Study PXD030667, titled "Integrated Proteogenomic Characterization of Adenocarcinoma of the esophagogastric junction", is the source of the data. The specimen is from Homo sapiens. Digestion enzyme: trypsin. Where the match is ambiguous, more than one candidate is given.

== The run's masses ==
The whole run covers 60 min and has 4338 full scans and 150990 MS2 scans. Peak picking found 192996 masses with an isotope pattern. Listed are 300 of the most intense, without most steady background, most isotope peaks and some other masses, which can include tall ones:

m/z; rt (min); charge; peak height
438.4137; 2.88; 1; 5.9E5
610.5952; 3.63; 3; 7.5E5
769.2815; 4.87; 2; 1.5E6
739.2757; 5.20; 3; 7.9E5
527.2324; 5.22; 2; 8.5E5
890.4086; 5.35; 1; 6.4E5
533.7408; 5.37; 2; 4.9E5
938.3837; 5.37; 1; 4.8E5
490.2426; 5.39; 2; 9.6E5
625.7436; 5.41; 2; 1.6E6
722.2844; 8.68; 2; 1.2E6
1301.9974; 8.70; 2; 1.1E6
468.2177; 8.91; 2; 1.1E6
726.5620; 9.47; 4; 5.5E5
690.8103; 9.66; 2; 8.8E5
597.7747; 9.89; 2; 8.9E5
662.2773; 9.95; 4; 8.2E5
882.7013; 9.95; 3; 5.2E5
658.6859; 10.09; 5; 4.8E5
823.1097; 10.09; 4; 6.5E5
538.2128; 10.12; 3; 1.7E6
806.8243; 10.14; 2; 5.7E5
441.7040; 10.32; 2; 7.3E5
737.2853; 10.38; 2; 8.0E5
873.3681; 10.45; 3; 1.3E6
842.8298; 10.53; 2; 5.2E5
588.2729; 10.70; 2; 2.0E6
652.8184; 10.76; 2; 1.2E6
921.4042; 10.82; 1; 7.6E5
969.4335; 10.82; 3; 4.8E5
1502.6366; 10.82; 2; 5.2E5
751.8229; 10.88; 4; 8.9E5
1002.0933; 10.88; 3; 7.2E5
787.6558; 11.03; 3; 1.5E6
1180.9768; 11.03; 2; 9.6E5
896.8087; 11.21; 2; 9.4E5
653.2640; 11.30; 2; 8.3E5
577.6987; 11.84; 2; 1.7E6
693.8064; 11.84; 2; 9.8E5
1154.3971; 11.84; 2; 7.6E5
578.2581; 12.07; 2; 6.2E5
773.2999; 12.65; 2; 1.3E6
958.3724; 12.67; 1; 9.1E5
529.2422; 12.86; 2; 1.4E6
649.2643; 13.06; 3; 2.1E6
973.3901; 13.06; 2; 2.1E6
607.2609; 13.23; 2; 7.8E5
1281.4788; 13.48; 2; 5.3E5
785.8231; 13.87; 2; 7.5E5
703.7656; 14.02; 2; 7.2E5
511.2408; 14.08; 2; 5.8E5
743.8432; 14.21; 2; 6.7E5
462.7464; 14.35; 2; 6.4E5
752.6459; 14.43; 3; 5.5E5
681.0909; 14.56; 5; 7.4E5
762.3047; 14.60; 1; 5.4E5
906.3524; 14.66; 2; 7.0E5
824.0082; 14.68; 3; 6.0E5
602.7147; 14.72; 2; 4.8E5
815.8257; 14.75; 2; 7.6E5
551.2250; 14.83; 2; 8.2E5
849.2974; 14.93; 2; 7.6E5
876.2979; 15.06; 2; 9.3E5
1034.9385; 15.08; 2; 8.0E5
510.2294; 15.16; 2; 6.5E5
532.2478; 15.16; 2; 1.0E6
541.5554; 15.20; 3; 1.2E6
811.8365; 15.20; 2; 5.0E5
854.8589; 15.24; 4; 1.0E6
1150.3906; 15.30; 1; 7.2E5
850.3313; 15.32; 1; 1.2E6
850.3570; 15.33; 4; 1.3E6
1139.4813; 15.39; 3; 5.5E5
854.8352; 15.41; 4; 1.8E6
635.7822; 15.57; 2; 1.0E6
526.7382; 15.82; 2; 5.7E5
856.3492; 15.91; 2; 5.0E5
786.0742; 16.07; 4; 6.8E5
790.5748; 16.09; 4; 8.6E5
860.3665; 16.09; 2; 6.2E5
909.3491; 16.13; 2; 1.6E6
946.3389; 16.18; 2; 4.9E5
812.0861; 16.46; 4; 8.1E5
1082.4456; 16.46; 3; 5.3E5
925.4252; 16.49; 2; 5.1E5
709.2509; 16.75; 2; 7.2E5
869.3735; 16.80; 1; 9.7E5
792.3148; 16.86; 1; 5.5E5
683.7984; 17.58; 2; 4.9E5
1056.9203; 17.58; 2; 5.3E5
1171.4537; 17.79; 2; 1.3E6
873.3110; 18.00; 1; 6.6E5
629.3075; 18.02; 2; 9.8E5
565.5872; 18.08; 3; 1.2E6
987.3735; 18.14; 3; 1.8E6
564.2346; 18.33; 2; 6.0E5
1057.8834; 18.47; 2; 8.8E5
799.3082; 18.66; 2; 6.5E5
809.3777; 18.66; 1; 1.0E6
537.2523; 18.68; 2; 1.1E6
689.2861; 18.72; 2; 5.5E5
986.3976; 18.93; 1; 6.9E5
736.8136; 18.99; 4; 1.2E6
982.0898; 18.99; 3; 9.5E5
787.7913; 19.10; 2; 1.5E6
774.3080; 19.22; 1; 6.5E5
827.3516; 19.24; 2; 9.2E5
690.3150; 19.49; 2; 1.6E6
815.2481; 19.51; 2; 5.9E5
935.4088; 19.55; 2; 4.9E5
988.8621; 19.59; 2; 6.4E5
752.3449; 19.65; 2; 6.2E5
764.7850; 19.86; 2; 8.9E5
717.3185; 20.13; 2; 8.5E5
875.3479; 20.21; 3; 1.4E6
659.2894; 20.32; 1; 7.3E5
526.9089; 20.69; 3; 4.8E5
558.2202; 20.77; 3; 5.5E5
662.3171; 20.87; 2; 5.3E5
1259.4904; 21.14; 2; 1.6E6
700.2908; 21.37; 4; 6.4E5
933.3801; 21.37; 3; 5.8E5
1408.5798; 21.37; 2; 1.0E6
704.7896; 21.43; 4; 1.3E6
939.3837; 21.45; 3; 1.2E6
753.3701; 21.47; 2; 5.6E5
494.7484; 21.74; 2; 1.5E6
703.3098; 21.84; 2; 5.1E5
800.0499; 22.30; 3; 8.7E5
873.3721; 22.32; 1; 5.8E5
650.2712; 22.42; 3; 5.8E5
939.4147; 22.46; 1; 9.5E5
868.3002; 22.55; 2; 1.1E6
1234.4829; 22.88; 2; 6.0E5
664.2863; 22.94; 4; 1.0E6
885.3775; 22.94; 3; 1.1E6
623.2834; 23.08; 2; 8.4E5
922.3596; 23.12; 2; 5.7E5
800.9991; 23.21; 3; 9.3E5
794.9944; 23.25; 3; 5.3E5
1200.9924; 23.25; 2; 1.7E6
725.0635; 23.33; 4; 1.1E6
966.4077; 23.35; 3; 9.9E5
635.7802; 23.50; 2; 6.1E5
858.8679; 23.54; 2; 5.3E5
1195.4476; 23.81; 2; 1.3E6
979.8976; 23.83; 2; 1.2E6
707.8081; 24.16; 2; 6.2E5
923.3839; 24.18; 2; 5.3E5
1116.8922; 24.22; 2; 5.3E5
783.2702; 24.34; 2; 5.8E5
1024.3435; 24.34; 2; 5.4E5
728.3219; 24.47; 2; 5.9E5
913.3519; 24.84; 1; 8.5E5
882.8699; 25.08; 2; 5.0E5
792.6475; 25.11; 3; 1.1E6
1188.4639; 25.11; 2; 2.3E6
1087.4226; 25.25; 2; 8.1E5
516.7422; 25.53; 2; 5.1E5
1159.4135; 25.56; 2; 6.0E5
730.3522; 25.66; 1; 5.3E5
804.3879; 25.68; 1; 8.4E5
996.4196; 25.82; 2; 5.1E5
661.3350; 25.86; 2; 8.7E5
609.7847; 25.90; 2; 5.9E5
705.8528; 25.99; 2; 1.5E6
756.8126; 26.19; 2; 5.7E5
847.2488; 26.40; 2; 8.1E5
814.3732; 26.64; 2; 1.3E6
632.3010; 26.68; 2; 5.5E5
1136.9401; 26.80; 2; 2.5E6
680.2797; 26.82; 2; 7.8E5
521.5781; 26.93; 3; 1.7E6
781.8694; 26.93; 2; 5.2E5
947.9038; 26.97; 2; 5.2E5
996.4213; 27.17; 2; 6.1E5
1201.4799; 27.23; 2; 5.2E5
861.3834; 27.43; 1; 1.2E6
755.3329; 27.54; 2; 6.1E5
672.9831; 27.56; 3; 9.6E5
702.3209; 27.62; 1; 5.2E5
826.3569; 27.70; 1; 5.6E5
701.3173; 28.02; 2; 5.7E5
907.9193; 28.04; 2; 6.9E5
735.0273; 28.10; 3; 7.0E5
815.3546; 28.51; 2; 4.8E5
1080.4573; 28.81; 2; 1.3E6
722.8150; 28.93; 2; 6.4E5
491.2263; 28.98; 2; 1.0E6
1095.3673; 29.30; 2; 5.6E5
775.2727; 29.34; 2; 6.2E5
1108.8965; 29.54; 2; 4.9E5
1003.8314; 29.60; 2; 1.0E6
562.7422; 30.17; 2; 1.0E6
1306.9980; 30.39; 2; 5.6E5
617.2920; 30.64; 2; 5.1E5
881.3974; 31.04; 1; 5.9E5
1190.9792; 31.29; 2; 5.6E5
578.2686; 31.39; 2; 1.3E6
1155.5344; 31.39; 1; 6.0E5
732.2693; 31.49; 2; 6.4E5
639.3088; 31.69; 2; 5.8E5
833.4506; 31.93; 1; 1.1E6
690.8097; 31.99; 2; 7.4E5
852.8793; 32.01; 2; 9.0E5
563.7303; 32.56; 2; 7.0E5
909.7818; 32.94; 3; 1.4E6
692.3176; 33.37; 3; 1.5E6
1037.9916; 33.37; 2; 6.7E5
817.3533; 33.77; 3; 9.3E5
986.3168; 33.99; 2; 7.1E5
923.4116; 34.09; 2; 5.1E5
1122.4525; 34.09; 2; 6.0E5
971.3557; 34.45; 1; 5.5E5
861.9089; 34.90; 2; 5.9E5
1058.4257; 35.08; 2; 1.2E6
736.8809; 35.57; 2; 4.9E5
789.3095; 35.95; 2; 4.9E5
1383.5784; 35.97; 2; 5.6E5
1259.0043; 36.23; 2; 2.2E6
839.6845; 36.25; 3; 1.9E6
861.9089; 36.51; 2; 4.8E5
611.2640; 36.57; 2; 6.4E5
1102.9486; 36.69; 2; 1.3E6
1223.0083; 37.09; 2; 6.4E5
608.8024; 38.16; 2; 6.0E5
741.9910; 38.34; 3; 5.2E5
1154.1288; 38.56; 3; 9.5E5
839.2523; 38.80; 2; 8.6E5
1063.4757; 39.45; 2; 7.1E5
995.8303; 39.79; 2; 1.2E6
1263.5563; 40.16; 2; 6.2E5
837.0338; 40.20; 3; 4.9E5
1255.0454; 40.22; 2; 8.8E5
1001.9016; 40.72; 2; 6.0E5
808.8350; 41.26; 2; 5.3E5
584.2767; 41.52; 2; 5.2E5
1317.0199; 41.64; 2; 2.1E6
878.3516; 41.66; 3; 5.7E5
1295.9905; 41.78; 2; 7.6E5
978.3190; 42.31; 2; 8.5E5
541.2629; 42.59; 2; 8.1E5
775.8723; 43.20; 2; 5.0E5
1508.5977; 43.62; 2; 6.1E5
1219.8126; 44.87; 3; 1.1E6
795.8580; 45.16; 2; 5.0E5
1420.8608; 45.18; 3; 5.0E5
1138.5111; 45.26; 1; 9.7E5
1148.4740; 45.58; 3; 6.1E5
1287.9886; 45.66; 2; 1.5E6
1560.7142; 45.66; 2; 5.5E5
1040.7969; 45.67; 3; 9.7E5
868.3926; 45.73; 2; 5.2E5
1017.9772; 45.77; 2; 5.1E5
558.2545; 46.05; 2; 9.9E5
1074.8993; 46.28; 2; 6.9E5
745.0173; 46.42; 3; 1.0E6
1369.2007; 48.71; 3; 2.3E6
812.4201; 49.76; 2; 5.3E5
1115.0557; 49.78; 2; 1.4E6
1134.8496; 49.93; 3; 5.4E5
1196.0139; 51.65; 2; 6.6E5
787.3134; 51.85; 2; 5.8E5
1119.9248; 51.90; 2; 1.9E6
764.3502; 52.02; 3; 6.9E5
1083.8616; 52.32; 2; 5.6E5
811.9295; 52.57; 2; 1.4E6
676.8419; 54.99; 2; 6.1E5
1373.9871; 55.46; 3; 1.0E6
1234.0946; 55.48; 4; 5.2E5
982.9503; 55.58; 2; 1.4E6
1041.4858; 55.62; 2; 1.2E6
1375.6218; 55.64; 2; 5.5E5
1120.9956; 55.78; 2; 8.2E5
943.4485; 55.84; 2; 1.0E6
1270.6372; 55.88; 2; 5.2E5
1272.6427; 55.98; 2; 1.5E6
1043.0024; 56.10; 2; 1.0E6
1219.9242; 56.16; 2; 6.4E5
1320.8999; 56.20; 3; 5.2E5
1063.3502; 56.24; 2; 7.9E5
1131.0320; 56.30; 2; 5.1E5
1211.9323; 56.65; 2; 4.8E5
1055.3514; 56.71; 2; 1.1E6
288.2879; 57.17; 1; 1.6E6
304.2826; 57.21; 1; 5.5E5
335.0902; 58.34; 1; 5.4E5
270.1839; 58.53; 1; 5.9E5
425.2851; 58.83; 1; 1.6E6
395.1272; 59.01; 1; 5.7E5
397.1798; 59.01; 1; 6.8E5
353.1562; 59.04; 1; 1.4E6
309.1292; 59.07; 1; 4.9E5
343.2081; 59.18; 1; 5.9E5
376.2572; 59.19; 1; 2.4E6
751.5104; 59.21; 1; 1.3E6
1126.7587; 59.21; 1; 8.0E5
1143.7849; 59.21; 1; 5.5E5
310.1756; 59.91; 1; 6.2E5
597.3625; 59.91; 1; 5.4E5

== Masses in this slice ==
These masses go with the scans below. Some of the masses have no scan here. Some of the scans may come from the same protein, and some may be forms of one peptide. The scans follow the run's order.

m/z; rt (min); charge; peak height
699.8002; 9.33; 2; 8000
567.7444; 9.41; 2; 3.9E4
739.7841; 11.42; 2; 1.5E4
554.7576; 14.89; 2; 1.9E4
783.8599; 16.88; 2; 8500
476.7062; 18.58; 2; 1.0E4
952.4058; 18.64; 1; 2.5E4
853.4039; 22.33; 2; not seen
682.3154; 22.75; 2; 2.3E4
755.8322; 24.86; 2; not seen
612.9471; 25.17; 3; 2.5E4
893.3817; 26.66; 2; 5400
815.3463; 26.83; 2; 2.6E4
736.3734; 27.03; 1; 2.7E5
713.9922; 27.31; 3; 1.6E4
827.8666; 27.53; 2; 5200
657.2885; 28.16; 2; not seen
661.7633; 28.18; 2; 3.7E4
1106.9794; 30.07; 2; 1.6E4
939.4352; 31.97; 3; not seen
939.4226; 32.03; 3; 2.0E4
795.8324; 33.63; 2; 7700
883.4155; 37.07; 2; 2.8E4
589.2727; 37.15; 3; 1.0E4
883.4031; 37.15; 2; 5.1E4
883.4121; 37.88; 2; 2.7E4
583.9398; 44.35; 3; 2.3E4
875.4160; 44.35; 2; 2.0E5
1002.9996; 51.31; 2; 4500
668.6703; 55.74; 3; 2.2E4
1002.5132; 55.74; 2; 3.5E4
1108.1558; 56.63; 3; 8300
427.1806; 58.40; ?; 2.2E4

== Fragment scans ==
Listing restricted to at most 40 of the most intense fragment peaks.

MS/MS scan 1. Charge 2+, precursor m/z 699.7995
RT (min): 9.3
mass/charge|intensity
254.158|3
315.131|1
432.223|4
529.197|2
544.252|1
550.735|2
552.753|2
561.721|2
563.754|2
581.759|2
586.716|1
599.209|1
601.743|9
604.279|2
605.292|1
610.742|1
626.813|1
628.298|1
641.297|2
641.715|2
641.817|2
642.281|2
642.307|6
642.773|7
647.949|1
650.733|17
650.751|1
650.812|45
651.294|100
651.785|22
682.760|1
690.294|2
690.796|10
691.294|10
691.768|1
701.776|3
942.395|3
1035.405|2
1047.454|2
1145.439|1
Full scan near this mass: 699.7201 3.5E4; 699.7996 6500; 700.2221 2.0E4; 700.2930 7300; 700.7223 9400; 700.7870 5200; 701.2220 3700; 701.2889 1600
Best candidate: RPGSVS(ph)STDQER
Conf.: doubtful
Other candidates: RPGSVSS(ph)TDQER [doubtful]; RPGS(ph)VSSTDQER [doubtful]; RPGSVSST(ph)DQER [doubtful]
From: Probable E3 ubiquitin-protein ligase IRF2BPL (IRF2BPL, Q9H1B7)
Annotation (top candidate): b2 at 254.158, y3 at 432.223, b11-H3PO4^2 at 563.754, p-H3PO4^2 at 650.812, p-H2O^2 at 690.796, p-NH3^2 at 691.294, y10-H3PO4 at 1047.454, y10 at 1145.439

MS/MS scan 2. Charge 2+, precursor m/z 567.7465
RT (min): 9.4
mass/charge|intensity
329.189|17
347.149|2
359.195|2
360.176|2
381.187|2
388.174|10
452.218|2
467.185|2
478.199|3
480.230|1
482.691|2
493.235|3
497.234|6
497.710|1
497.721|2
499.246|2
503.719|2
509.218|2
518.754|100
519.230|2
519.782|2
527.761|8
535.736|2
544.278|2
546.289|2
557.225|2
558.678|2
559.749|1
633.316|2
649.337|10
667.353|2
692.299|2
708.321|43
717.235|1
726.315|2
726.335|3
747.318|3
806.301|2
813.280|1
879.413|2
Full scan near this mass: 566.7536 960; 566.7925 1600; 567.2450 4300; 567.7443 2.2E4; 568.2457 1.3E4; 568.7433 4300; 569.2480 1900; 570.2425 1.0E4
Best candidate: AC(cam)RPPGS(ph)PGR
Conf.: fairly confident
From: Protein phosphatase 1 regulatory subunit 3D (PPP1R3D, O95685)
Annotation: y3 at 329.189, a3 at 360.176, b3 at 388.174, y8^2 at 452.218, p-H3PO4^2 at 518.754, y7-H3PO4 at 649.337, b7-H3PO4 at 708.321, y7 at 747.318, b7 at 806.301

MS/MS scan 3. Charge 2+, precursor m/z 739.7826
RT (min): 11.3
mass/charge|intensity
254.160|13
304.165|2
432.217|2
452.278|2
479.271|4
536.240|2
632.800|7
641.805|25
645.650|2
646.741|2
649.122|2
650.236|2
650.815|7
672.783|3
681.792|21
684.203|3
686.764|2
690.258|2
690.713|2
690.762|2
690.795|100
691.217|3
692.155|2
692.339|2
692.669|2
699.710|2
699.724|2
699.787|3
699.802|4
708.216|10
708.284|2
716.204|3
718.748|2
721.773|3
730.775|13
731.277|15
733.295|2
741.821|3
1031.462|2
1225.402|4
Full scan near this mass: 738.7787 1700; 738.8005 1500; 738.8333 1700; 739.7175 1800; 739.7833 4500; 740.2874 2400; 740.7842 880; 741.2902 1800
Best candidate: RPGS(ph)VSS(ph)TDQER
Conf.: tentative
Other candidates: RPGS(ph)VS(ph)STDQER [doubtful]; RPGS(ph)VSST(ph)DQER [doubtful]; RPGSVS(ph)S(ph)TDQER [doubtful]
From: Probable E3 ubiquitin-protein ligase IRF2BPL (IRF2BPL, Q9H1B7)
Annotation (top candidate): b2 at 254.160, y2 at 304.165, y3 at 432.217, b5-H3PO4 at 479.271, p-H3PO4^2 at 690.795, p-H2O^2 at 730.775, p-NH3^2 at 731.277, b7-H3PO4 at 733.295, y10 at 1225.402

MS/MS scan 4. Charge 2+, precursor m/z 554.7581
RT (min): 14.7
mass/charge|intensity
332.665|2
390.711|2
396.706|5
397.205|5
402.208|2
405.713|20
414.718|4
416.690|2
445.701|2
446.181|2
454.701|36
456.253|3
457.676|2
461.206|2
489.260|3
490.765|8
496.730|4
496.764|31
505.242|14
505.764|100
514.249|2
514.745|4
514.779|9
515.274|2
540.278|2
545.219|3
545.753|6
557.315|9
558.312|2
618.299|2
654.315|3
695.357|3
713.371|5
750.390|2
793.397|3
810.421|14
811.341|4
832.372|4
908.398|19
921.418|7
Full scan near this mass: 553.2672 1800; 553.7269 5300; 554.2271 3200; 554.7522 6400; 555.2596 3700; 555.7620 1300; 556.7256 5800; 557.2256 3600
Best candidate: SLPSS(ph)PERR
Conf.: leaning
Other candidates: SLPS(ph)SPERR [doubtful]
From: Protein phosphatase 1 regulatory subunit 3D (PPP1R3D, O95685)
Annotation (top candidate): y7-H3PO4^2 at 405.713, y7-H2O^2 at 445.701, y7-NH3^2 at 446.181, y7^2 at 454.701, p-H3PO4^2 at 505.764, y4-NH3 at 540.278, p-H2O^2 at 545.753, y4 at 557.315, y6-H3PO4 at 713.371, y7-H3PO4 at 810.421, y6 at 811.341, y7 at 908.398

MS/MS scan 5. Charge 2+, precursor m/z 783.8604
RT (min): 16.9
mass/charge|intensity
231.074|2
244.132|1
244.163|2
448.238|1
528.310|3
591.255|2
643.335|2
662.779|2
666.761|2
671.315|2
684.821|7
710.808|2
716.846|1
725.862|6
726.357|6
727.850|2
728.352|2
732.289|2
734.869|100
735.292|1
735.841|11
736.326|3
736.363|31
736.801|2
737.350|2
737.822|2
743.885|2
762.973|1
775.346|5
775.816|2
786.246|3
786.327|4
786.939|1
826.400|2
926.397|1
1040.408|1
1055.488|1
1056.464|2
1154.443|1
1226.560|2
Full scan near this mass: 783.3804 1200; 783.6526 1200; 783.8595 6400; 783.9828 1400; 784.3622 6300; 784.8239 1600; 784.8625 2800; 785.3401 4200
Best candidate: KLS(ph)RDEDDNLGPK
Conf.: fairly confident
From: Fibroblast growth factor receptor substrate 2 (FRS2, Q8WU20)
Annotation: y2 at 244.163, y5 at 528.310, y6 at 643.335, b12^2 at 710.808, p-H3PO4^2 at 734.869, p-NH3^2 at 775.346, b7-H3PO4 at 826.400, b9-H3PO4 at 1055.488

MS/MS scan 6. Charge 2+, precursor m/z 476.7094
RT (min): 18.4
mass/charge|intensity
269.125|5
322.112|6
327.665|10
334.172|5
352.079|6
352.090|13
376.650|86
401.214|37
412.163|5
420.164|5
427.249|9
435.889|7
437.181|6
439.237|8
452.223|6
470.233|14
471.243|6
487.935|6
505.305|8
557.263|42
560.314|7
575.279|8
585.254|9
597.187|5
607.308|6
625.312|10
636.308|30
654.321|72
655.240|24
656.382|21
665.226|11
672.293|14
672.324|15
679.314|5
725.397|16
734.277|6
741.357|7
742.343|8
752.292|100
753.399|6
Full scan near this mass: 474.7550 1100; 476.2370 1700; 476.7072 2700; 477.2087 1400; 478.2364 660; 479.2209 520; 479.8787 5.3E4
Best candidate: SLPSS(ph)PER
Conf.: fairly confident
From: Protein phosphatase 1 regulatory subunit 3D (PPP1R3D, O95685)
Annotation: y6-H3PO4^2 at 327.665, int PSS(ph) at 352.090, y6^2 at 376.650, y3 at 401.214, y4-H3PO4 at 470.233, y5-H3PO4 at 557.263, y6-H3PO4 at 654.321, y5 at 655.240, y6-H2O at 734.277, y6 at 752.292

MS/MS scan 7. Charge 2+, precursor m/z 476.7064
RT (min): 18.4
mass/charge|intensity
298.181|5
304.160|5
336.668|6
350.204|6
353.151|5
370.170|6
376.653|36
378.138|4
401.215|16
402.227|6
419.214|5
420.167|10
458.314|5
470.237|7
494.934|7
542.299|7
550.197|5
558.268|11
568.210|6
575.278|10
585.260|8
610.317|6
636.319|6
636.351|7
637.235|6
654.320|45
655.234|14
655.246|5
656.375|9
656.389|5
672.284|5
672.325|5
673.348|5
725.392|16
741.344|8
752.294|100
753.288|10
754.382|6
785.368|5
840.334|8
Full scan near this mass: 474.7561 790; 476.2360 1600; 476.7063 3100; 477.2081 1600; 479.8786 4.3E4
Same precursor as scan 6 and at about the same time. Recurring here: that scan's y3, y5, y6 and y6^2.
Best candidate: SLPSS(ph)PER
Conf.: confident
From: Protein phosphatase 1 regulatory subunit 3D (PPP1R3D, O95685)
Annotation: b3 at 298.181, y2 at 304.160, y6^2 at 376.653, y3 at 401.215, y4-H3PO4 at 470.237, y4-H2O at 550.197, y4 at 568.210, y5-H2O at 637.235, y6-H3PO4 at 654.320, y5 at 655.246, y6 at 752.294

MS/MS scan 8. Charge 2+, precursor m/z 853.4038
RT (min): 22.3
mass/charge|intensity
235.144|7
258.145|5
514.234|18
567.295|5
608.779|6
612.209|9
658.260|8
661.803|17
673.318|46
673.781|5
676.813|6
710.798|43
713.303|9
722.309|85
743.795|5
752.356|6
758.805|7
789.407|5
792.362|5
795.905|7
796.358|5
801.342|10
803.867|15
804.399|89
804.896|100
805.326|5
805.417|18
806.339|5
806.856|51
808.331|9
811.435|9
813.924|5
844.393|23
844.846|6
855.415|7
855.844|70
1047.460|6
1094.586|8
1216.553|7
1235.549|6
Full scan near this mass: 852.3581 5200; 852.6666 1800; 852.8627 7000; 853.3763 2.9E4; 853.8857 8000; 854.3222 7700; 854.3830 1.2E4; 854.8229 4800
Best candidate: RNSSS(ph)PVSPASVPGQR
Conf.: doubtful
Other candidates: RNS(ph)SSPVSPASVPGQR [doubtful]; RNSS(ph)SPVSPASVPGQR [doubtful]
From: Probable E3 ubiquitin-protein ligase IRF2BPL (IRF2BPL, Q9H1B7), if the peptide is right
Annotation (top candidate): b5-H3PO4 at 514.234, b5 at 612.209, b7 at 808.331, y8 at 811.435, p-H2O^2 at 844.393, y11 at 1094.586

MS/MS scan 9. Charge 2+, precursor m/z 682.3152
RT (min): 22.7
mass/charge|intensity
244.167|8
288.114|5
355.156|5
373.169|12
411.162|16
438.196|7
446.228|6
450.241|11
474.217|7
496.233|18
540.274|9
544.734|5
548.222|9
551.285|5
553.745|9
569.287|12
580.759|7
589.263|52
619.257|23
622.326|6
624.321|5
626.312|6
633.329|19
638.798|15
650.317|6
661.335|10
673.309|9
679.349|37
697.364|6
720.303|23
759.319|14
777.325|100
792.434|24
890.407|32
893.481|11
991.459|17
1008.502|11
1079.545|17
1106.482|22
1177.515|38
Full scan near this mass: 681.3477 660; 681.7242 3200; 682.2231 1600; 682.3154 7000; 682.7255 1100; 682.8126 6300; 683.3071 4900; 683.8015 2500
Best candidate: SVADTLGTAHS(ph)PK
Conf.: confident
From: Probable E3 ubiquitin-protein ligase IRF2BPL (IRF2BPL, Q9H1B7)
Annotation: y2 at 244.167, b4-H2O at 355.156, b4 at 373.169, y3 at 411.162, y4-H3PO4 at 450.241, b5 at 474.217, y9^2 at 496.233, y11-H3PO4^2 at 540.274, y10-H2O^2 at 544.734, y4 at 548.222, y10^2 at 553.745, b6-H2O at 569.287, y11^2 at 589.263, y5 at 619.257, y6-H3PO4 at 622.326, b7-H2O at 626.312, p-H3PO4^2 at 633.329, y12^2 at 638.798, p-H2O^2 at 673.309, y7-H3PO4 at 679.349, y6 at 720.303, y7-H2O at 759.319, y7 at 777.325, y8-H3PO4 at 792.434, y8 at 890.407, y9-H3PO4 at 893.481, y9 at 991.459, y10-H3PO4 at 1008.502, y11-H3PO4 at 1079.545, y10 at 1106.482, y11 at 1177.515

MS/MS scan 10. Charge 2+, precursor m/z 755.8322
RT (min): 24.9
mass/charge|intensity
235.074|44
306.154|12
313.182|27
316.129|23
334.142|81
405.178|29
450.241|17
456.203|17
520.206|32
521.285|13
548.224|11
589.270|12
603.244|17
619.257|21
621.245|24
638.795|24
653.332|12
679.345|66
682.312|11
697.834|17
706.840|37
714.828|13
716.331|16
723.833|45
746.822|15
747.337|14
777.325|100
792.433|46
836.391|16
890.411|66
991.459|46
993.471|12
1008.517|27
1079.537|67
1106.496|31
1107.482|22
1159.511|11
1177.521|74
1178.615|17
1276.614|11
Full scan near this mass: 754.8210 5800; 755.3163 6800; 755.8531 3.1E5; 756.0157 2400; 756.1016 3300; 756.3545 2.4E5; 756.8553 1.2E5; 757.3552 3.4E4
Against scan 9, this peptide measures about 147.03 Da heavier. The peaks in common include that scan's y5, y7, y8, y9, y10, y11, y11^2 and y12^2. Shifted by that mass: that scan's b4 to 520.206 (b5 here), b5 to 621.245 (b6 here).
Best candidate: M(ox)SVADTLGTAHS(ph)PK
Conf.: confident
From: Probable E3 ubiquitin-protein ligase IRF2BPL (IRF2BPL, Q9H1B7)
Annotation: b2 at 235.074, y3-H3PO4 at 313.182, b3-H2O at 316.129, b3 at 334.142, b4 at 405.178, y4-H3PO4 at 450.241, b5 at 520.206, y5-H3PO4 at 521.285, y4 at 548.224, y11^2 at 589.270, b6-H2O at 603.244, y5 at 619.257, b6 at 621.245, y12^2 at 638.795, y7-H3PO4 at 679.345, y13^2 at 682.312, p-H3PO4^2 at 706.840, b7-H2O at 716.331, p-CH4SO^2 at 723.833, p-H2O^2 at 746.822, y7 at 777.325, y8-H3PO4 at 792.433, y8 at 890.411, y9 at 991.459, y10-H3PO4 at 1008.517, y11-H3PO4 at 1079.537, y10 at 1106.496, y11-H2O at 1159.511, y11 at 1177.521, y12-H3PO4 at 1178.615

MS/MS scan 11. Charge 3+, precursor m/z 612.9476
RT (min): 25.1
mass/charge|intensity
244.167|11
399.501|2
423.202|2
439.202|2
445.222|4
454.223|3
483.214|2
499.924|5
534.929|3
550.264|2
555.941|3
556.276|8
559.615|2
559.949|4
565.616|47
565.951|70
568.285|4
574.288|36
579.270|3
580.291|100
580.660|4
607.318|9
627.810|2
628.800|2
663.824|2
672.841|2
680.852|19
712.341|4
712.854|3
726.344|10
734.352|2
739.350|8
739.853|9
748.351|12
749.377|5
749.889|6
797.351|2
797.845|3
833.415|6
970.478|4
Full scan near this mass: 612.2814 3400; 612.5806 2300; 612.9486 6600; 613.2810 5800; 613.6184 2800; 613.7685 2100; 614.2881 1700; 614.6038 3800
Best candidate: TS(ph)AHFYRPAGAAGPEPK
Conf.: tentative
Other candidates: T(ph)SAHFYRPAGAAGPEPK [doubtful]
From: Leukocyte immunoglobulin-like receptor subfamily B member 5 (LILRB5, O75023)
Annotation (top candidate): y2 at 244.167, b7-H3PO4^2 at 423.202, y14^3 at 499.924, y16^3 at 579.270, p-H3PO4^3 at 580.291, y12^2 at 607.318, y13^2 at 680.852, b15-H3PO4^2 at 748.351, y14^2 at 749.377, b15^2 at 797.351

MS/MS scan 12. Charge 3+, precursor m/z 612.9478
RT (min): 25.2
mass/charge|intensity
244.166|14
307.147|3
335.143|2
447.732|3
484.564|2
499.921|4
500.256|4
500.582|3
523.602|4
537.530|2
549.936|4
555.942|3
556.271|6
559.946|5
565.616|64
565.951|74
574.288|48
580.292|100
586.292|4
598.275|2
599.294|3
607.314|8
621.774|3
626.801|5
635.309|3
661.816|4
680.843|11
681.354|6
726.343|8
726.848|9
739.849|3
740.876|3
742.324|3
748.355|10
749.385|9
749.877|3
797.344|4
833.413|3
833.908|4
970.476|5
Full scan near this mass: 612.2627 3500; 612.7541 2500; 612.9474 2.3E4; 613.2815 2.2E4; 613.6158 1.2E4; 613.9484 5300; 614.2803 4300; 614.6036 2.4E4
Best candidate: TS(ph)AHFYRPAGAAGPEPK
Conf.: tentative
Other candidates: T(ph)SAHFYRPAGAAGPEPK [doubtful]
From: Leukocyte immunoglobulin-like receptor subfamily B member 5 (LILRB5, O75023)
Annotation (top candidate): y2 at 244.166, y10^2 at 447.732, y14^3 at 499.921, y14^3+i at 500.256, y15^3 at 523.602, p-H3PO4^3 at 580.292, y12^2 at 607.314, b13-H3PO4^2 at 635.309, y13^2 at 680.843, y14-NH3^2 at 740.876, b15-H3PO4^2 at 748.355, y14^2 at 749.385, b15^2 at 797.344

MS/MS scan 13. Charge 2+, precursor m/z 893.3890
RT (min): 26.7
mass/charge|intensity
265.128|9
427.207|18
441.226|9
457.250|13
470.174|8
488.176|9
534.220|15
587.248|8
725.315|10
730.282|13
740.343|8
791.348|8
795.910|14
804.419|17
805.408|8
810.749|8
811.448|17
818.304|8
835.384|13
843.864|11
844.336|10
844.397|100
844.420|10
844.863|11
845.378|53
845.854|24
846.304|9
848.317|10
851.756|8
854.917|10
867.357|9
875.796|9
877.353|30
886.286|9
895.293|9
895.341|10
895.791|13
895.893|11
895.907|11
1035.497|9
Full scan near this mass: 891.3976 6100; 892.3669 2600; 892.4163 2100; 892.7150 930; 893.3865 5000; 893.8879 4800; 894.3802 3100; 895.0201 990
Best candidate: RNSS(ph)SPVS(ph)PASVPGQR
Conf.: doubtful
Other candidates: RNSSS(ph)PVS(ph)PASVPGQR [doubtful]; RNS(ph)SSPVS(ph)PASVPGQR [doubtful]; RNSS(ph)S(ph)PVSPASVPGQR [doubtful]
From: Probable E3 ubiquitin-protein ligase IRF2BPL (IRF2BPL, Q9H1B7), if the peptide is right
Annotation (top candidate): b4-H3PO4 at 427.207, y4 at 457.250, b8^2 at 488.176, y8 at 811.448, p-H3PO4^2 at 844.397, b8-H3PO4 at 877.353

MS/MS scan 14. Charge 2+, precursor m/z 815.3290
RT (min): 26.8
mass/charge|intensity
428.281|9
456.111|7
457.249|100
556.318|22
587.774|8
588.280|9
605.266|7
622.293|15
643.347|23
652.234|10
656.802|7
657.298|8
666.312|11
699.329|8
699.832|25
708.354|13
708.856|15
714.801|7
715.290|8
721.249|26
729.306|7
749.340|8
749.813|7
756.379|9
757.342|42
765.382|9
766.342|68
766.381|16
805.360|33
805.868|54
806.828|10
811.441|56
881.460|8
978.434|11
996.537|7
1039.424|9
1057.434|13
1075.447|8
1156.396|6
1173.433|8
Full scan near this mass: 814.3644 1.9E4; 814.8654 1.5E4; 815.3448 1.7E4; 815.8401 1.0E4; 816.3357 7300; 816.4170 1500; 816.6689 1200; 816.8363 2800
Best candidate: NSSS(ph)PVS(ph)PASVPGQR
Conf.: fairly confident
From: Probable E3 ubiquitin-protein ligase IRF2BPL (IRF2BPL, Q9H1B7)
Annotation: b4 at 456.111, y4 at 457.249, y5 at 556.318, y11^2 at 587.774, y11^2+i at 588.280, y12-H3PO4^2 at 622.293, y6 at 643.347, b6 at 652.234, y13^2 at 714.801, b7-H3PO4 at 721.249, y14-NH3^2 at 749.813, p-H3PO4^2 at 766.342, p-NH3^2 at 806.828, y8 at 811.441, y9 at 978.434, b11-H3PO4 at 1075.447, b11-NH3 at 1156.396, b11 at 1173.433

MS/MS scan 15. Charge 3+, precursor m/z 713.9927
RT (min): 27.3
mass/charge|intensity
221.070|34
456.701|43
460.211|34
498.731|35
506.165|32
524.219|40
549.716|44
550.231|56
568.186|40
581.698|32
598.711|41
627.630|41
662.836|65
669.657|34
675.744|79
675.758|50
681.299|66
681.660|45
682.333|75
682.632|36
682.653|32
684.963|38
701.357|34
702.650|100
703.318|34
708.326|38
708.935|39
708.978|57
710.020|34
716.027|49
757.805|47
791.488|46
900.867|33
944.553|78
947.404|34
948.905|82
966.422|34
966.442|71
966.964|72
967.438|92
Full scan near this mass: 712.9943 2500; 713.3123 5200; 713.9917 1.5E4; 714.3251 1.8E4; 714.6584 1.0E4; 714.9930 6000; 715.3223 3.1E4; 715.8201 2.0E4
Best candidate: AHGC(cam)FQDGRS(ph)PGPPPPVGVK
Conf.: tentative
From: Probable E3 ubiquitin-protein ligase IRF2BPL (IRF2BPL, Q9H1B7), if the peptide is right
Annotation: b10^2 at 598.711, y13^2 at 662.836, b12^2 at 675.758, p-NH3^3 at 708.326, y10 at 944.553, y18^2 at 966.442

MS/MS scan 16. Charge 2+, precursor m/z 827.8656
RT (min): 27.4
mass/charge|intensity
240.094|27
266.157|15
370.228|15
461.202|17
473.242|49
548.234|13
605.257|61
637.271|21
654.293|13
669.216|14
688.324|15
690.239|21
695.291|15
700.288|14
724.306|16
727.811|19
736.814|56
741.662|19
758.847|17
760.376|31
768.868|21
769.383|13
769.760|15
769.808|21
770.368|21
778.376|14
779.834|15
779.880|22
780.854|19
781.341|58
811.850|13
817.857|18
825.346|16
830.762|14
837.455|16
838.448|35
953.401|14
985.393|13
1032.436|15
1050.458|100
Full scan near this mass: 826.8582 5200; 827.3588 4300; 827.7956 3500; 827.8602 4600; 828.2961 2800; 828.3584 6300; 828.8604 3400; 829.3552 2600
Best candidate: EAFEQPQTSST(ph)PPR
Conf.: leaning
Other candidates: EAFEQPQTSS(ph)TPPR [doubtful]
From: Dual specificity mitogen-activated protein kinase kinase 6 (MAP2K6, P52564)
Annotation (top candidate): b5 at 605.257, y5 at 637.271, y11^2 at 654.293, y6 at 724.306, y12^2 at 727.811, y7 at 825.346, y8 at 953.401, y9-H2O at 1032.436, y9 at 1050.458

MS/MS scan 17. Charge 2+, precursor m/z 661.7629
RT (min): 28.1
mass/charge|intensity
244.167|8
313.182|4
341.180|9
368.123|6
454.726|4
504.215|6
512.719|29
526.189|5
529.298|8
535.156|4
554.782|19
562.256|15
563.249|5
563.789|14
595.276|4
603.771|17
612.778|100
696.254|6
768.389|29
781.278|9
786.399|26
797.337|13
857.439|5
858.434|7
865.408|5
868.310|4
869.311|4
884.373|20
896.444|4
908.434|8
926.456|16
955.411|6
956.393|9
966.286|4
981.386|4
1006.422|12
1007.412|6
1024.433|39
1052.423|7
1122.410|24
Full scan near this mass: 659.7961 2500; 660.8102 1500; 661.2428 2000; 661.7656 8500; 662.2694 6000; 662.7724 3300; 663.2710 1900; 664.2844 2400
Best candidate: TVS(ph)ASS(ph)TGDLPK
Conf.: leaning
Other candidates: TVS(ph)ASST(ph)GDLPK [doubtful]
From: SRSF protein kinase 2 (SRPK2, P78362)
Annotation (top candidate): y2 at 244.167, b4-H3PO4 at 341.180, b3 at 368.123, y10-H3PO4^2 at 512.719, b5 at 526.189, y5 at 529.298, y11-H3PO4^2 at 562.256, p-H3PO4^2 at 612.778, b7-H3PO4 at 696.254, y8-H3PO4 at 786.399, y7 at 797.337, y9-H3PO4 at 857.439, b9-H3PO4 at 868.310, b9-H3PO4+i at 869.311, y8 at 884.373, y9 at 955.411, b9 at 966.286, b10-H3PO4 at 981.386, y10-H3PO4 at 1024.433, y10 at 1122.410

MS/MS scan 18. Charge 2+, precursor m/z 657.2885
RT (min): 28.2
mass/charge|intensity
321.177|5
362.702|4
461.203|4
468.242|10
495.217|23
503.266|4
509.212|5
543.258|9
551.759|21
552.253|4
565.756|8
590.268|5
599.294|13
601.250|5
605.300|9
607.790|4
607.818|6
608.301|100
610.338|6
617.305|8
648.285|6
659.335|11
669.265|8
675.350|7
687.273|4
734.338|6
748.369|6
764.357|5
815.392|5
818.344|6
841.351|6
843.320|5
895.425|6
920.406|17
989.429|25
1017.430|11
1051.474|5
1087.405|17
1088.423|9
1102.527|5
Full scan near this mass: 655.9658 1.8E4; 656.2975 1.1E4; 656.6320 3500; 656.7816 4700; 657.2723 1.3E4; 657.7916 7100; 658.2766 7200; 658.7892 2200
Best candidate: LIS(ph)GEEHFSSK
Conf.: confident
From: DCN1-like protein 5 (DCUN1D5, Q9BTE7)
Annotation: y3 at 321.177, y4 at 468.242, y9-H3PO4^2 at 495.217, y10-H3PO4^2 at 551.759, y5 at 605.300, p-H3PO4^2 at 608.301, p-H2O^2 at 648.285, y6 at 734.338, b8-H3PO4 at 895.425, y8 at 920.406, y9-H3PO4 at 989.429, y9 at 1087.405

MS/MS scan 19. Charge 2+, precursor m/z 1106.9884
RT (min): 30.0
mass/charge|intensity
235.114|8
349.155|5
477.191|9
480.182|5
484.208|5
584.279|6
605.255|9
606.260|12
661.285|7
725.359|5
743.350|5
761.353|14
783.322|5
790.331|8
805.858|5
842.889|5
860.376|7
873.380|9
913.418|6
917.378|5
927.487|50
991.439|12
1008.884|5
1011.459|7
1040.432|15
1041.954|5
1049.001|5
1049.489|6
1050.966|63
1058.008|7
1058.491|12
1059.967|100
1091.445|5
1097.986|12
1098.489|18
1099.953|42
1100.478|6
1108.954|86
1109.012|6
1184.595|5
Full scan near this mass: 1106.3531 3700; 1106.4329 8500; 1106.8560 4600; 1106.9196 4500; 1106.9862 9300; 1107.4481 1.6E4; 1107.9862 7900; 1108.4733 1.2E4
Best candidate: EAFEQPQTSST(ph)PPRDLDSK
Conf.: doubtful
Other candidates: EAFEQPQTSS(ph)TPPRDLDSK [doubtful]; EAFEQPQTS(ph)STPPRDLDSK [doubtful]
From: Dual specificity mitogen-activated protein kinase kinase 6 (MAP2K6, P52564), if the peptide is right
Annotation (top candidate): b4 at 477.191, b5 at 605.255, y15-NH3^2 at 860.376, b8-H2O at 913.418, y8 at 927.487, p-H3PO4^2 at 1058.008, p-H2O^2 at 1097.986, p-NH3^2 at 1098.489, y11-H3PO4 at 1184.595

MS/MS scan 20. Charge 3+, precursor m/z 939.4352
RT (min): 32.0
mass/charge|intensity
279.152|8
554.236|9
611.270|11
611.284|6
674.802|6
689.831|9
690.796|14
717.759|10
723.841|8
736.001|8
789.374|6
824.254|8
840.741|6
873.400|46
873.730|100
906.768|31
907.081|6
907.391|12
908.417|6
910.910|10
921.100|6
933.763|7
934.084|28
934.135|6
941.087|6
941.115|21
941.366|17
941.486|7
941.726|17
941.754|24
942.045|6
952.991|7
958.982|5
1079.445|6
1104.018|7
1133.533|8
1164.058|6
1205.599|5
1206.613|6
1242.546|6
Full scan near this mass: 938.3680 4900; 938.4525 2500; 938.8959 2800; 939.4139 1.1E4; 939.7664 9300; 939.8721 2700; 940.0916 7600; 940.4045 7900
Best candidate: unassigned

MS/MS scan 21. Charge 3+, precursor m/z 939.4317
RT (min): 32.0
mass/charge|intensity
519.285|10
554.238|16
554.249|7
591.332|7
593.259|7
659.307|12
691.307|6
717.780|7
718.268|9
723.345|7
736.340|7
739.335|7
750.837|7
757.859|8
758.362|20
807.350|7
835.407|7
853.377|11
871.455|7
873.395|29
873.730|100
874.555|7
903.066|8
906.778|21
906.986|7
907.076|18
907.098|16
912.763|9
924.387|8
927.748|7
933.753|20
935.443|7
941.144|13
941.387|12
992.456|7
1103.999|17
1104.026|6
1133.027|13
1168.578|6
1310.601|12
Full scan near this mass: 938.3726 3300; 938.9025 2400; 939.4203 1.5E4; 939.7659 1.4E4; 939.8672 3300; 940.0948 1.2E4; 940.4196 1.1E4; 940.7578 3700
Best candidate: PTPEEGPPELNRQS(ph)PNSSSAAASVASR
Conf.: doubtful
Other candidates: PTPEEGPPELNRQSPNSSS(ph)AAASVASR [doubtful]; PTPEEGPPELNRQSPNSS(ph)SAAASVASR [doubtful]; PTPEEGPPELNRQSPNS(ph)SSAAASVASR [doubtful]
From: Probable E3 ubiquitin-protein ligase IRF2BPL (IRF2BPL, Q9H1B7), if the peptide is right
Annotation (top candidate): y5 at 519.285, b5 at 554.249, b6-H2O at 593.259, b13^2 at 723.345, b14-H3PO4^2 at 757.859, y25^3 at 873.395, p-H3PO4^3 at 906.778, y26^3 at 907.076, p-NH3^3 at 933.753

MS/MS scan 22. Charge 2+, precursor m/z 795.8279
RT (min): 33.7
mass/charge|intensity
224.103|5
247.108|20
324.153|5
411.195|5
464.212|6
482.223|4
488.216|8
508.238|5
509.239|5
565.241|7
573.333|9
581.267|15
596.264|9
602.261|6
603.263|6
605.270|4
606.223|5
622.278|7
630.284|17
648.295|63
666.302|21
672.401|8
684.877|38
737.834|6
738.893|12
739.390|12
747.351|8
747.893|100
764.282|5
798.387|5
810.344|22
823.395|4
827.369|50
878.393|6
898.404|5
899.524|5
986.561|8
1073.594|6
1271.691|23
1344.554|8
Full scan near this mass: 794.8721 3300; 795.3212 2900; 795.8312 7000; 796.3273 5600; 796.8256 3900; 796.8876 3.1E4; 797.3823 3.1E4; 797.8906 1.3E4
Best candidate: TT(ph)PPESAPQNGPSPM
Conf.: leaning
Other candidates: T(ph)TPPESAPQNGPSPM [doubtful]; TTPPES(ph)APQNGPSPM [doubtful]
From: Probable E3 ubiquitin-protein ligase IRF2BPL (IRF2BPL, Q9H1B7)
Annotation (top candidate): y2 at 247.108, int PPE at 324.153, int APQN at 411.195, int PPESA at 482.223, y5 at 488.216, b5-H3PO4 at 508.238, int PQNGPS at 581.267, y6 at 602.261, b5 at 606.223, b7-H3PO4 at 666.302, b7 at 764.282, y8-NH3 at 810.344, y8 at 827.369, y9 at 898.404, b13 at 1344.554

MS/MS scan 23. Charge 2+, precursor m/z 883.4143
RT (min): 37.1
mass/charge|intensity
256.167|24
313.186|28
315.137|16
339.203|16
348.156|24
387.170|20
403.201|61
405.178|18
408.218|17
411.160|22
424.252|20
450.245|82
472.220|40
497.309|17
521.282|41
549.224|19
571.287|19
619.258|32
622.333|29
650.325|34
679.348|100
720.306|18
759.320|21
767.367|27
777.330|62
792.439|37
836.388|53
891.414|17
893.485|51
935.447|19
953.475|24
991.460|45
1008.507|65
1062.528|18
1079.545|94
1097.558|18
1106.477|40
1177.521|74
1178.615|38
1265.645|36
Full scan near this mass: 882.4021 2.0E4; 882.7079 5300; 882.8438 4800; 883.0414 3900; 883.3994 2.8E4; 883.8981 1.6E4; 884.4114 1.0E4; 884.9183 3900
Against scan 10, this peptide measures about 255.16 Da heavier. Shared peaks include scan 10's y5, y7, y9, y10 and y11.
Best candidate: AALM(ox)SVADTLGTAHS(ph)PK
Conf.: confident
From: Probable E3 ubiquitin-protein ligase IRF2BPL (IRF2BPL, Q9H1B7)
Annotation: b3 at 256.167, y3-H3PO4 at 313.186, b4-CH4SO at 339.203, int LM(ox)S at 348.156, b4 at 403.201, int M(ox)SVA at 405.178, y3 at 411.160, y4-H3PO4 at 450.245, b5-H2O at 472.220, y5-H3PO4 at 521.282, b6-H2O at 571.287, y5 at 619.258, y6-H3PO4 at 622.333, y7-H3PO4 at 679.348, y6 at 720.306, y7-H2O at 759.320, y7 at 777.330, y8-H3PO4 at 792.439, y9-H3PO4 at 893.485, y9 at 991.460, y10-H3PO4 at 1008.507, y11-H3PO4 at 1079.545, y10 at 1106.477, y11 at 1177.521, y12-H3PO4 at 1178.615, y13-H3PO4 at 1265.645

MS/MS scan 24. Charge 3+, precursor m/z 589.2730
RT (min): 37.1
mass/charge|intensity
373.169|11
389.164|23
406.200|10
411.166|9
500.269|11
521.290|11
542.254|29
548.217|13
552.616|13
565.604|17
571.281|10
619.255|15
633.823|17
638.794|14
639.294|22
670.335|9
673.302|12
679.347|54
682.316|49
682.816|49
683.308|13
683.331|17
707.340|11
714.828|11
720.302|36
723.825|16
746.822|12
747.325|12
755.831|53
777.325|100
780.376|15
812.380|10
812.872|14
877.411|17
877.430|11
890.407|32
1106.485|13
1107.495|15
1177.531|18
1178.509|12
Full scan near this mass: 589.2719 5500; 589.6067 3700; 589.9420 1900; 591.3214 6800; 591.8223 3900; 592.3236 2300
The same neutral mass as scan 23, at another charge and at about the same time. Recurring here: that scan's y3, y5, y6, y7, y10 and y11.
Best candidate: AALM(ox)SVADTLGTAHS(ph)PK
Conf.: confident
From: Probable E3 ubiquitin-protein ligase IRF2BPL (IRF2BPL, Q9H1B7)
Annotation: int SVAD at 373.169, y7^2 at 389.164, y3 at 411.166, y5-H3PO4 at 521.290, y4 at 548.217, b6-H2O at 571.281, y5 at 619.255, y12^2 at 638.794, y12^2+i at 639.294, y13-H2O^2 at 673.302, y7-H3PO4 at 679.347, y13^2 at 682.316, y13^2+i at 682.816, y6 at 720.302, y14-H2O^2 at 746.822, y14-NH3^2 at 747.325, y14^2 at 755.831, y7 at 777.325, y15-CH4SO^2 at 780.376, y15^2 at 812.380, y8 at 890.407, y10 at 1106.485, y10+i at 1107.495, y11 at 1177.531

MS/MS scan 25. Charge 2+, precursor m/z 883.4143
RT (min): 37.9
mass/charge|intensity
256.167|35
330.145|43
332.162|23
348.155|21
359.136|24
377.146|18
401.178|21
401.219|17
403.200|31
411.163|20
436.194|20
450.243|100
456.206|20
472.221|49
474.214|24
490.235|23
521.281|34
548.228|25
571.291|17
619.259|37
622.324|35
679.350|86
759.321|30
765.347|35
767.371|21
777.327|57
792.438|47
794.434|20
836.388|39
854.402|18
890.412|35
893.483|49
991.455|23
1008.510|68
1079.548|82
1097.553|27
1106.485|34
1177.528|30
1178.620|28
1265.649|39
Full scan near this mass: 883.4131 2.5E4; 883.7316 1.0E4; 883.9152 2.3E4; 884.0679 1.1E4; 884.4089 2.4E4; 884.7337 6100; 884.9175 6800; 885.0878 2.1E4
Same precursor as scan 23. Shared peaks include scan 23's b3, b4, y3, y5, y7, y9, y10 and y11.
Best candidate: AALM(ox)SVADTLGTAHS(ph)PK
Conf.: confident
From: Probable E3 ubiquitin-protein ligase IRF2BPL (IRF2BPL, Q9H1B7)
Annotation: b3 at 256.167, int ALM(ox) at 332.162, int LM(ox)S at 348.155, b4 at 403.200, y3 at 411.163, y4-H3PO4 at 450.243, b5-H2O at 472.221, b5 at 490.235, y5-H3PO4 at 521.281, y4 at 548.228, b6-H2O at 571.291, y5 at 619.259, y6-H3PO4 at 622.324, y7-H3PO4 at 679.350, y7-H2O at 759.321, y7 at 777.327, y8-H3PO4 at 792.438, y8 at 890.412, y9-H3PO4 at 893.483, y9 at 991.455, y10-H3PO4 at 1008.510, y11-H3PO4 at 1079.548, y10 at 1106.485, y11 at 1177.528, y12-H3PO4 at 1178.620, y13-H3PO4 at 1265.649

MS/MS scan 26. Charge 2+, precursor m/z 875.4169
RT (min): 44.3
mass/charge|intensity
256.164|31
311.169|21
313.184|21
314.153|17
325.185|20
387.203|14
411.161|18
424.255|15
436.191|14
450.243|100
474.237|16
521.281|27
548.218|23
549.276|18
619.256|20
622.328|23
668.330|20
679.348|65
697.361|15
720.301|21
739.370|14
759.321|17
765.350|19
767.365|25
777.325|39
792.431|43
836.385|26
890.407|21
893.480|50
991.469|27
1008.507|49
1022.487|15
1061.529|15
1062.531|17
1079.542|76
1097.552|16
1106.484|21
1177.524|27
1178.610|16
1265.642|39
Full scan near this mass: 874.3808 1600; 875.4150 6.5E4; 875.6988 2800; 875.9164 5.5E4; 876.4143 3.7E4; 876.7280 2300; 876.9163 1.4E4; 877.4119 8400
Relative to scan 24, the neutral mass is about 15.98 Da lighter. Recurring here: that scan's y3, y4, y5, y6, y7, y8, y10 and y11.
Best candidate: AALMSVADTLGTAHS(ph)PK
Conf.: confident
From: Probable E3 ubiquitin-protein ligase IRF2BPL (IRF2BPL, Q9H1B7)
Annotation: b3 at 256.164, y3-H3PO4 at 313.184, b4 at 387.203, y3 at 411.161, y4-H3PO4 at 450.243, b5 at 474.237, y5-H3PO4 at 521.281, y4 at 548.218, y5 at 619.256, y6-H3PO4 at 622.328, y7-H3PO4 at 679.348, y6 at 720.301, y7-H2O at 759.321, y7 at 777.325, y8-H3PO4 at 792.431, y8 at 890.407, y9-H3PO4 at 893.480, y9 at 991.469, y10-H3PO4 at 1008.507, y11-H3PO4 at 1079.542, y10 at 1106.484, y11 at 1177.524, y12-H3PO4 at 1178.610, y13-H3PO4 at 1265.642

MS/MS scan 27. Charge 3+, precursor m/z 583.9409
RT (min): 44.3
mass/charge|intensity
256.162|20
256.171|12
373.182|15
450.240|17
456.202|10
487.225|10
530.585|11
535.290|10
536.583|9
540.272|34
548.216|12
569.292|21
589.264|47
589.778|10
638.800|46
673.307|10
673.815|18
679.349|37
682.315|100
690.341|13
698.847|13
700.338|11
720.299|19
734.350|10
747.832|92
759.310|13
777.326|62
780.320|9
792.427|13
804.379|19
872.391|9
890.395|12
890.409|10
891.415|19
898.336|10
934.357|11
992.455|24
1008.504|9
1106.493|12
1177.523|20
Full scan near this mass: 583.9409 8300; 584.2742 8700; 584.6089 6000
Same neutral mass as scan 26, at another charge and at about the same time. Shared peaks include that scan's b3, y4, y6, y7, y8, y10 and y11.
Best candidate: AALMSVADTLGTAHS(ph)PK
Conf.: confident
From: Probable E3 ubiquitin-protein ligase IRF2BPL (IRF2BPL, Q9H1B7)
Annotation: b3 at 256.162, y4-H3PO4 at 450.240, y9-H2O^2 at 487.225, y15^3 at 536.583, y11-H3PO4^2 at 540.272, y4 at 548.216, y11^2 at 589.264, y12^2 at 638.800, y13-H2O^2 at 673.307, y7-H3PO4 at 679.349, y13^2 at 682.315, y14-H3PO4^2 at 698.847, y6 at 720.299, y14^2 at 747.832, y7-H2O at 759.310, y7 at 777.326, y8-H3PO4 at 792.427, y15^2 at 804.379, y8-H2O at 872.391, y8 at 890.409, y10-H3PO4 at 1008.504, y10 at 1106.493, y11 at 1177.523

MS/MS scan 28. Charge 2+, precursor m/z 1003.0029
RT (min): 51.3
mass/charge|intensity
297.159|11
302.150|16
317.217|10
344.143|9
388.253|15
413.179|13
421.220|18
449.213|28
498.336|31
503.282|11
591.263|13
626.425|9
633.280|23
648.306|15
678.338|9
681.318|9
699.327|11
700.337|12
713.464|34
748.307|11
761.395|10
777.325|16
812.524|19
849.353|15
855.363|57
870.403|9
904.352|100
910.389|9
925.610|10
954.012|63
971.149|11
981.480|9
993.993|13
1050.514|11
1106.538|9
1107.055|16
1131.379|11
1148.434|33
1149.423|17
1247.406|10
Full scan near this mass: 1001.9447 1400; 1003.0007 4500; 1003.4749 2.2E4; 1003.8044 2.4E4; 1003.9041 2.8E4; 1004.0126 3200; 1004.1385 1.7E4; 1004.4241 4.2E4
Best candidate: RAS(ph)PVADIQEEILN(deam)AAVK
Conf.: tentative
Other candidates: RAS(ph)PVADIQ(deam)EEILNAAVK [doubtful]
From: Leukocyte immunoglobulin-like receptor subfamily B member 5 (LILRB5, O75023), if the peptide is right
Annotation (top candidate): y3 at 317.217, y4 at 388.253, y5 at 503.282, b5 at 591.263, b7 at 777.325, p-H3PO4^2 at 954.012, p-H2O^2 at 993.993

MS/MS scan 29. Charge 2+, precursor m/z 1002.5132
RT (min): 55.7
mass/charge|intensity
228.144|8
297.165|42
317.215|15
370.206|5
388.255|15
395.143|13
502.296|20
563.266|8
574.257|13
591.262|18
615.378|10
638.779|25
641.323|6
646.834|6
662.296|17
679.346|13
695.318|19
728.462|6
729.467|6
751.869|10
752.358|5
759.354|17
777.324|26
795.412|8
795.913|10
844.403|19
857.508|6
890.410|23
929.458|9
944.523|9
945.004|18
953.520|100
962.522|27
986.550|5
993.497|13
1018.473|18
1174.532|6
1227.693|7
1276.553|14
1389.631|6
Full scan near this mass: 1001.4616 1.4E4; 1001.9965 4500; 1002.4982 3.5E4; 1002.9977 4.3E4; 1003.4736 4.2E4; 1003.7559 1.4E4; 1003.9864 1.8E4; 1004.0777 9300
Best candidate: RAS(ph)PVADIQEEILNAAVK
Conf.: confident
From: Leukocyte immunoglobulin-like receptor subfamily B member 5 (LILRB5, O75023)
Annotation: b2 at 228.144, b3-H3PO4 at 297.165, y3 at 317.215, int LNAA at 370.206, y4 at 388.255, b3 at 395.143, y5 at 502.296, a5 at 563.266, b10^2 at 574.257, b5 at 591.262, y6 at 615.378, b11^2 at 638.779, b6 at 662.296, b7-H3PO4 at 679.346, b12^2 at 695.318, y7 at 728.462, b13^2 at 751.869, b7 at 777.324, b15-H3PO4^2 at 795.412, b15-H3PO4^2+i at 795.913, b15^2 at 844.403, y8 at 857.508, b8 at 890.410, b17^2 at 929.458, p-H3PO4^2 at 953.520, y9 at 986.550, p-H2O^2 at 993.497, b9 at 1018.473, y11 at 1227.693, b11 at 1276.553, b12 at 1389.631

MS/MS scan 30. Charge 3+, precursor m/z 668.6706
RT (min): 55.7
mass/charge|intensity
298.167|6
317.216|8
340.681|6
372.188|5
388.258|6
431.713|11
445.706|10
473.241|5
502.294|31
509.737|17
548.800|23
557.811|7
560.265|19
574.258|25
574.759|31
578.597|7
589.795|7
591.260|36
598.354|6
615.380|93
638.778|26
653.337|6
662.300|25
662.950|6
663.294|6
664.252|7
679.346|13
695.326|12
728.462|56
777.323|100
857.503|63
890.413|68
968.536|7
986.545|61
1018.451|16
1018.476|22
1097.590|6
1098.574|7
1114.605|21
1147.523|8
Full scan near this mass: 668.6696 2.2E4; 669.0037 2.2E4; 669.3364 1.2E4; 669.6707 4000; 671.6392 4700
Same neutral mass as scan 29, at another charge and at about the same time. Shared peaks include that scan's b12^2, y3, y4, y5, y6, y7, y8 and y9.
Best candidate: RAS(ph)PVADIQEEILNAAVK
Conf.: confident
From: Leukocyte immunoglobulin-like receptor subfamily B member 5 (LILRB5, O75023)
Annotation: y3 at 317.216, y4 at 388.258, b8^2 at 445.706, y5 at 502.294, b9^2 at 509.737, y10-H2O^2 at 548.800, y10^2 at 557.811, b10^2 at 574.258, b10^2+i at 574.759, b11-H3PO4^2 at 589.795, b5 at 591.260, y6-NH3 at 598.354, y6 at 615.380, b11^2 at 638.778, b6 at 662.300, b7-H3PO4 at 679.346, b12^2 at 695.326, y7 at 728.462, b7 at 777.323, y8 at 857.503, b8 at 890.413, y9-H2O at 968.536, y9 at 986.545, b9 at 1018.476, y10-NH3 at 1097.590, y10 at 1114.605, b10 at 1147.523

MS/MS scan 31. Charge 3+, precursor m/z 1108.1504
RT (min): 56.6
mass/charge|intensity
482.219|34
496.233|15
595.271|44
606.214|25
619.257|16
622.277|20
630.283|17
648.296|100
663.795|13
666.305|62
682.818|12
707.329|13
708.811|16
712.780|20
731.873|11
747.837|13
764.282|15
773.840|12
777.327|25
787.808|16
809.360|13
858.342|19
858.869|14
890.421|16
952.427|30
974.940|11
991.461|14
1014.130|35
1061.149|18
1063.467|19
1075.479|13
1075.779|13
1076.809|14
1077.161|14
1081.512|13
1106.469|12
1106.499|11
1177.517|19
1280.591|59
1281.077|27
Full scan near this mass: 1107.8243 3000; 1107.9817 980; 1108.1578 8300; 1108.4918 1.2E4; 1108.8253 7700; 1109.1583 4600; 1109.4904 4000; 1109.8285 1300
Against scan 26, the neutral mass is about 1572.61 Da heavier. Shared peaks include that scan's y5, y7, y8, y9, y10 and y11.
Best candidate: T(ph)TPPESAPQN(deam)GPSPMAALMSVADTLGTAHS(ph)PK
Conf.: leaning
Other candidates: T(ph)TPPESAPQ(deam)NGPSPMAALMSVADTLGTAHS(ph)PK [doubtful]
From: Probable E3 ubiquitin-protein ligase IRF2BPL (IRF2BPL, Q9H1B7)
Annotation (top candidate): y9^2 at 496.233, b6-H3PO4 at 595.271, b5 at 606.214, y5 at 619.257, y12-NH3^2 at 630.283, b7-H3PO4 at 666.305, y14^2 at 747.837, b7 at 764.282, y7 at 777.327, y8 at 890.421, y9 at 991.461, y30^3 at 1014.130, b11-H3PO4 at 1063.467, p-H3PO4^3 at 1075.479, y21^2 at 1081.512, y10 at 1106.499, y11 at 1177.517

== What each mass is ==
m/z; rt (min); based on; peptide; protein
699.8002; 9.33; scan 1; RPGSVS(ph)STDQER (site uncertain); IRF2BPL
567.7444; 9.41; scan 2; AC(cam)RPPGS(ph)PGR; PPP1R3D
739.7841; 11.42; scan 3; RPGS(ph)VSS(ph)TDQER (site uncertain); IRF2BPL
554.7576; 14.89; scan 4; SLPSS(ph)PERR (site uncertain); PPP1R3D
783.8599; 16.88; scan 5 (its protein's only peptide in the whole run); KLS(ph)RDEDDNLGPK; FRS2 (rests on one peptide)
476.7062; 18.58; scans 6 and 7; SLPSS(ph)PER; PPP1R3D
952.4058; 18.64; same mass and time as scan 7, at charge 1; SLPSS(ph)PER; PPP1R3D
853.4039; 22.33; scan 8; RNSSS(ph)PVSPASVPGQR (only a guess); IRF2BPL, if the peptide is right
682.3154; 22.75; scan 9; SVADTLGTAHS(ph)PK; IRF2BPL
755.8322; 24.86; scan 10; M(ox)SVADTLGTAHS(ph)PK; IRF2BPL
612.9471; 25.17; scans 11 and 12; TS(ph)AHFYRPAGAAGPEPK (site uncertain); LILRB5
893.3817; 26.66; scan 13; RNSS(ph)SPVS(ph)PASVPGQR (only a guess); IRF2BPL, if the peptide is right
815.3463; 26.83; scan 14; NSSS(ph)PVS(ph)PASVPGQR; IRF2BPL
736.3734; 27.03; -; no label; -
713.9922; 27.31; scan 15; AHGC(cam)FQDGRS(ph)PGPPPPVGVK (uncertain); IRF2BPL, if the peptide is right
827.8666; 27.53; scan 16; EAFEQPQTSST(ph)PPR (site uncertain); MAP2K6
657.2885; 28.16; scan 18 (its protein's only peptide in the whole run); LIS(ph)GEEHFSSK; DCUN1D5 (rests on one peptide)
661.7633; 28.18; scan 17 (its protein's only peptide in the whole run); TVS(ph)ASS(ph)TGDLPK (site uncertain); SRPK2 (rests on one peptide)
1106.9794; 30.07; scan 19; EAFEQPQTSST(ph)PPRDLDSK (only a guess); MAP2K6, if the peptide is right
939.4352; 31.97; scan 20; no label; -
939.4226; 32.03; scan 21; PTPEEGPPELNRQS(ph)PNSSSAAASVASR (only a guess); IRF2BPL, if the peptide is right
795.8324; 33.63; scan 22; TT(ph)PPESAPQNGPSPM (site uncertain); IRF2BPL
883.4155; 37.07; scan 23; AALM(ox)SVADTLGTAHS(ph)PK; IRF2BPL
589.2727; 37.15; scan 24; AALM(ox)SVADTLGTAHS(ph)PK; IRF2BPL
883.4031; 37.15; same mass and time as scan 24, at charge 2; AALM(ox)SVADTLGTAHS(ph)PK; IRF2BPL
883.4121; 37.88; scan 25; AALM(ox)SVADTLGTAHS(ph)PK; IRF2BPL
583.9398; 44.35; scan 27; AALMSVADTLGTAHS(ph)PK; IRF2BPL
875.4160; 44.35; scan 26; AALMSVADTLGTAHS(ph)PK; IRF2BPL
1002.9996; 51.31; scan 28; RAS(ph)PVADIQEEILN(deam)AAVK (uncertain); LILRB5, if the peptide is right
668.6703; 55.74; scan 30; RAS(ph)PVADIQEEILNAAVK; LILRB5
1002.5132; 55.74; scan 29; RAS(ph)PVADIQEEILNAAVK; LILRB5
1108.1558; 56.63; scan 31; T(ph)TPPESAPQN(deam)GPSPMAALMSVADTLGTAHS(ph)PK (uncertain); IRF2BPL
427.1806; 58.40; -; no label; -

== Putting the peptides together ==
- Scans 1, 3, 9, 10, 14, 22, 23, 24, 25, 26, 27 and 31: 7 peptides of Probable E3 ubiquitin-protein ligase IRF2BPL (IRF2BPL, Q9H1B7). These scans cover residues 331-342, 610-641 and 656-670 of its 796 residues. Scans 8, 13, 15 and 21 may belong here too.
- Scans 2, 4, 6 and 7: 3 peptides of Protein phosphatase 1 regulatory subunit 3D (PPP1R3D, O95685). These scans cover residues 40-49 and 74-82 of its 299 residues.
- Scans 11, 12, 29 and 30: 2 peptides of Leukocyte immunoglobulin-like receptor subfamily B member 5 (LILRB5, O75023). These scans cover residues 489-505 and 512-529 of its 590 residues. Scan 28 may belong here too.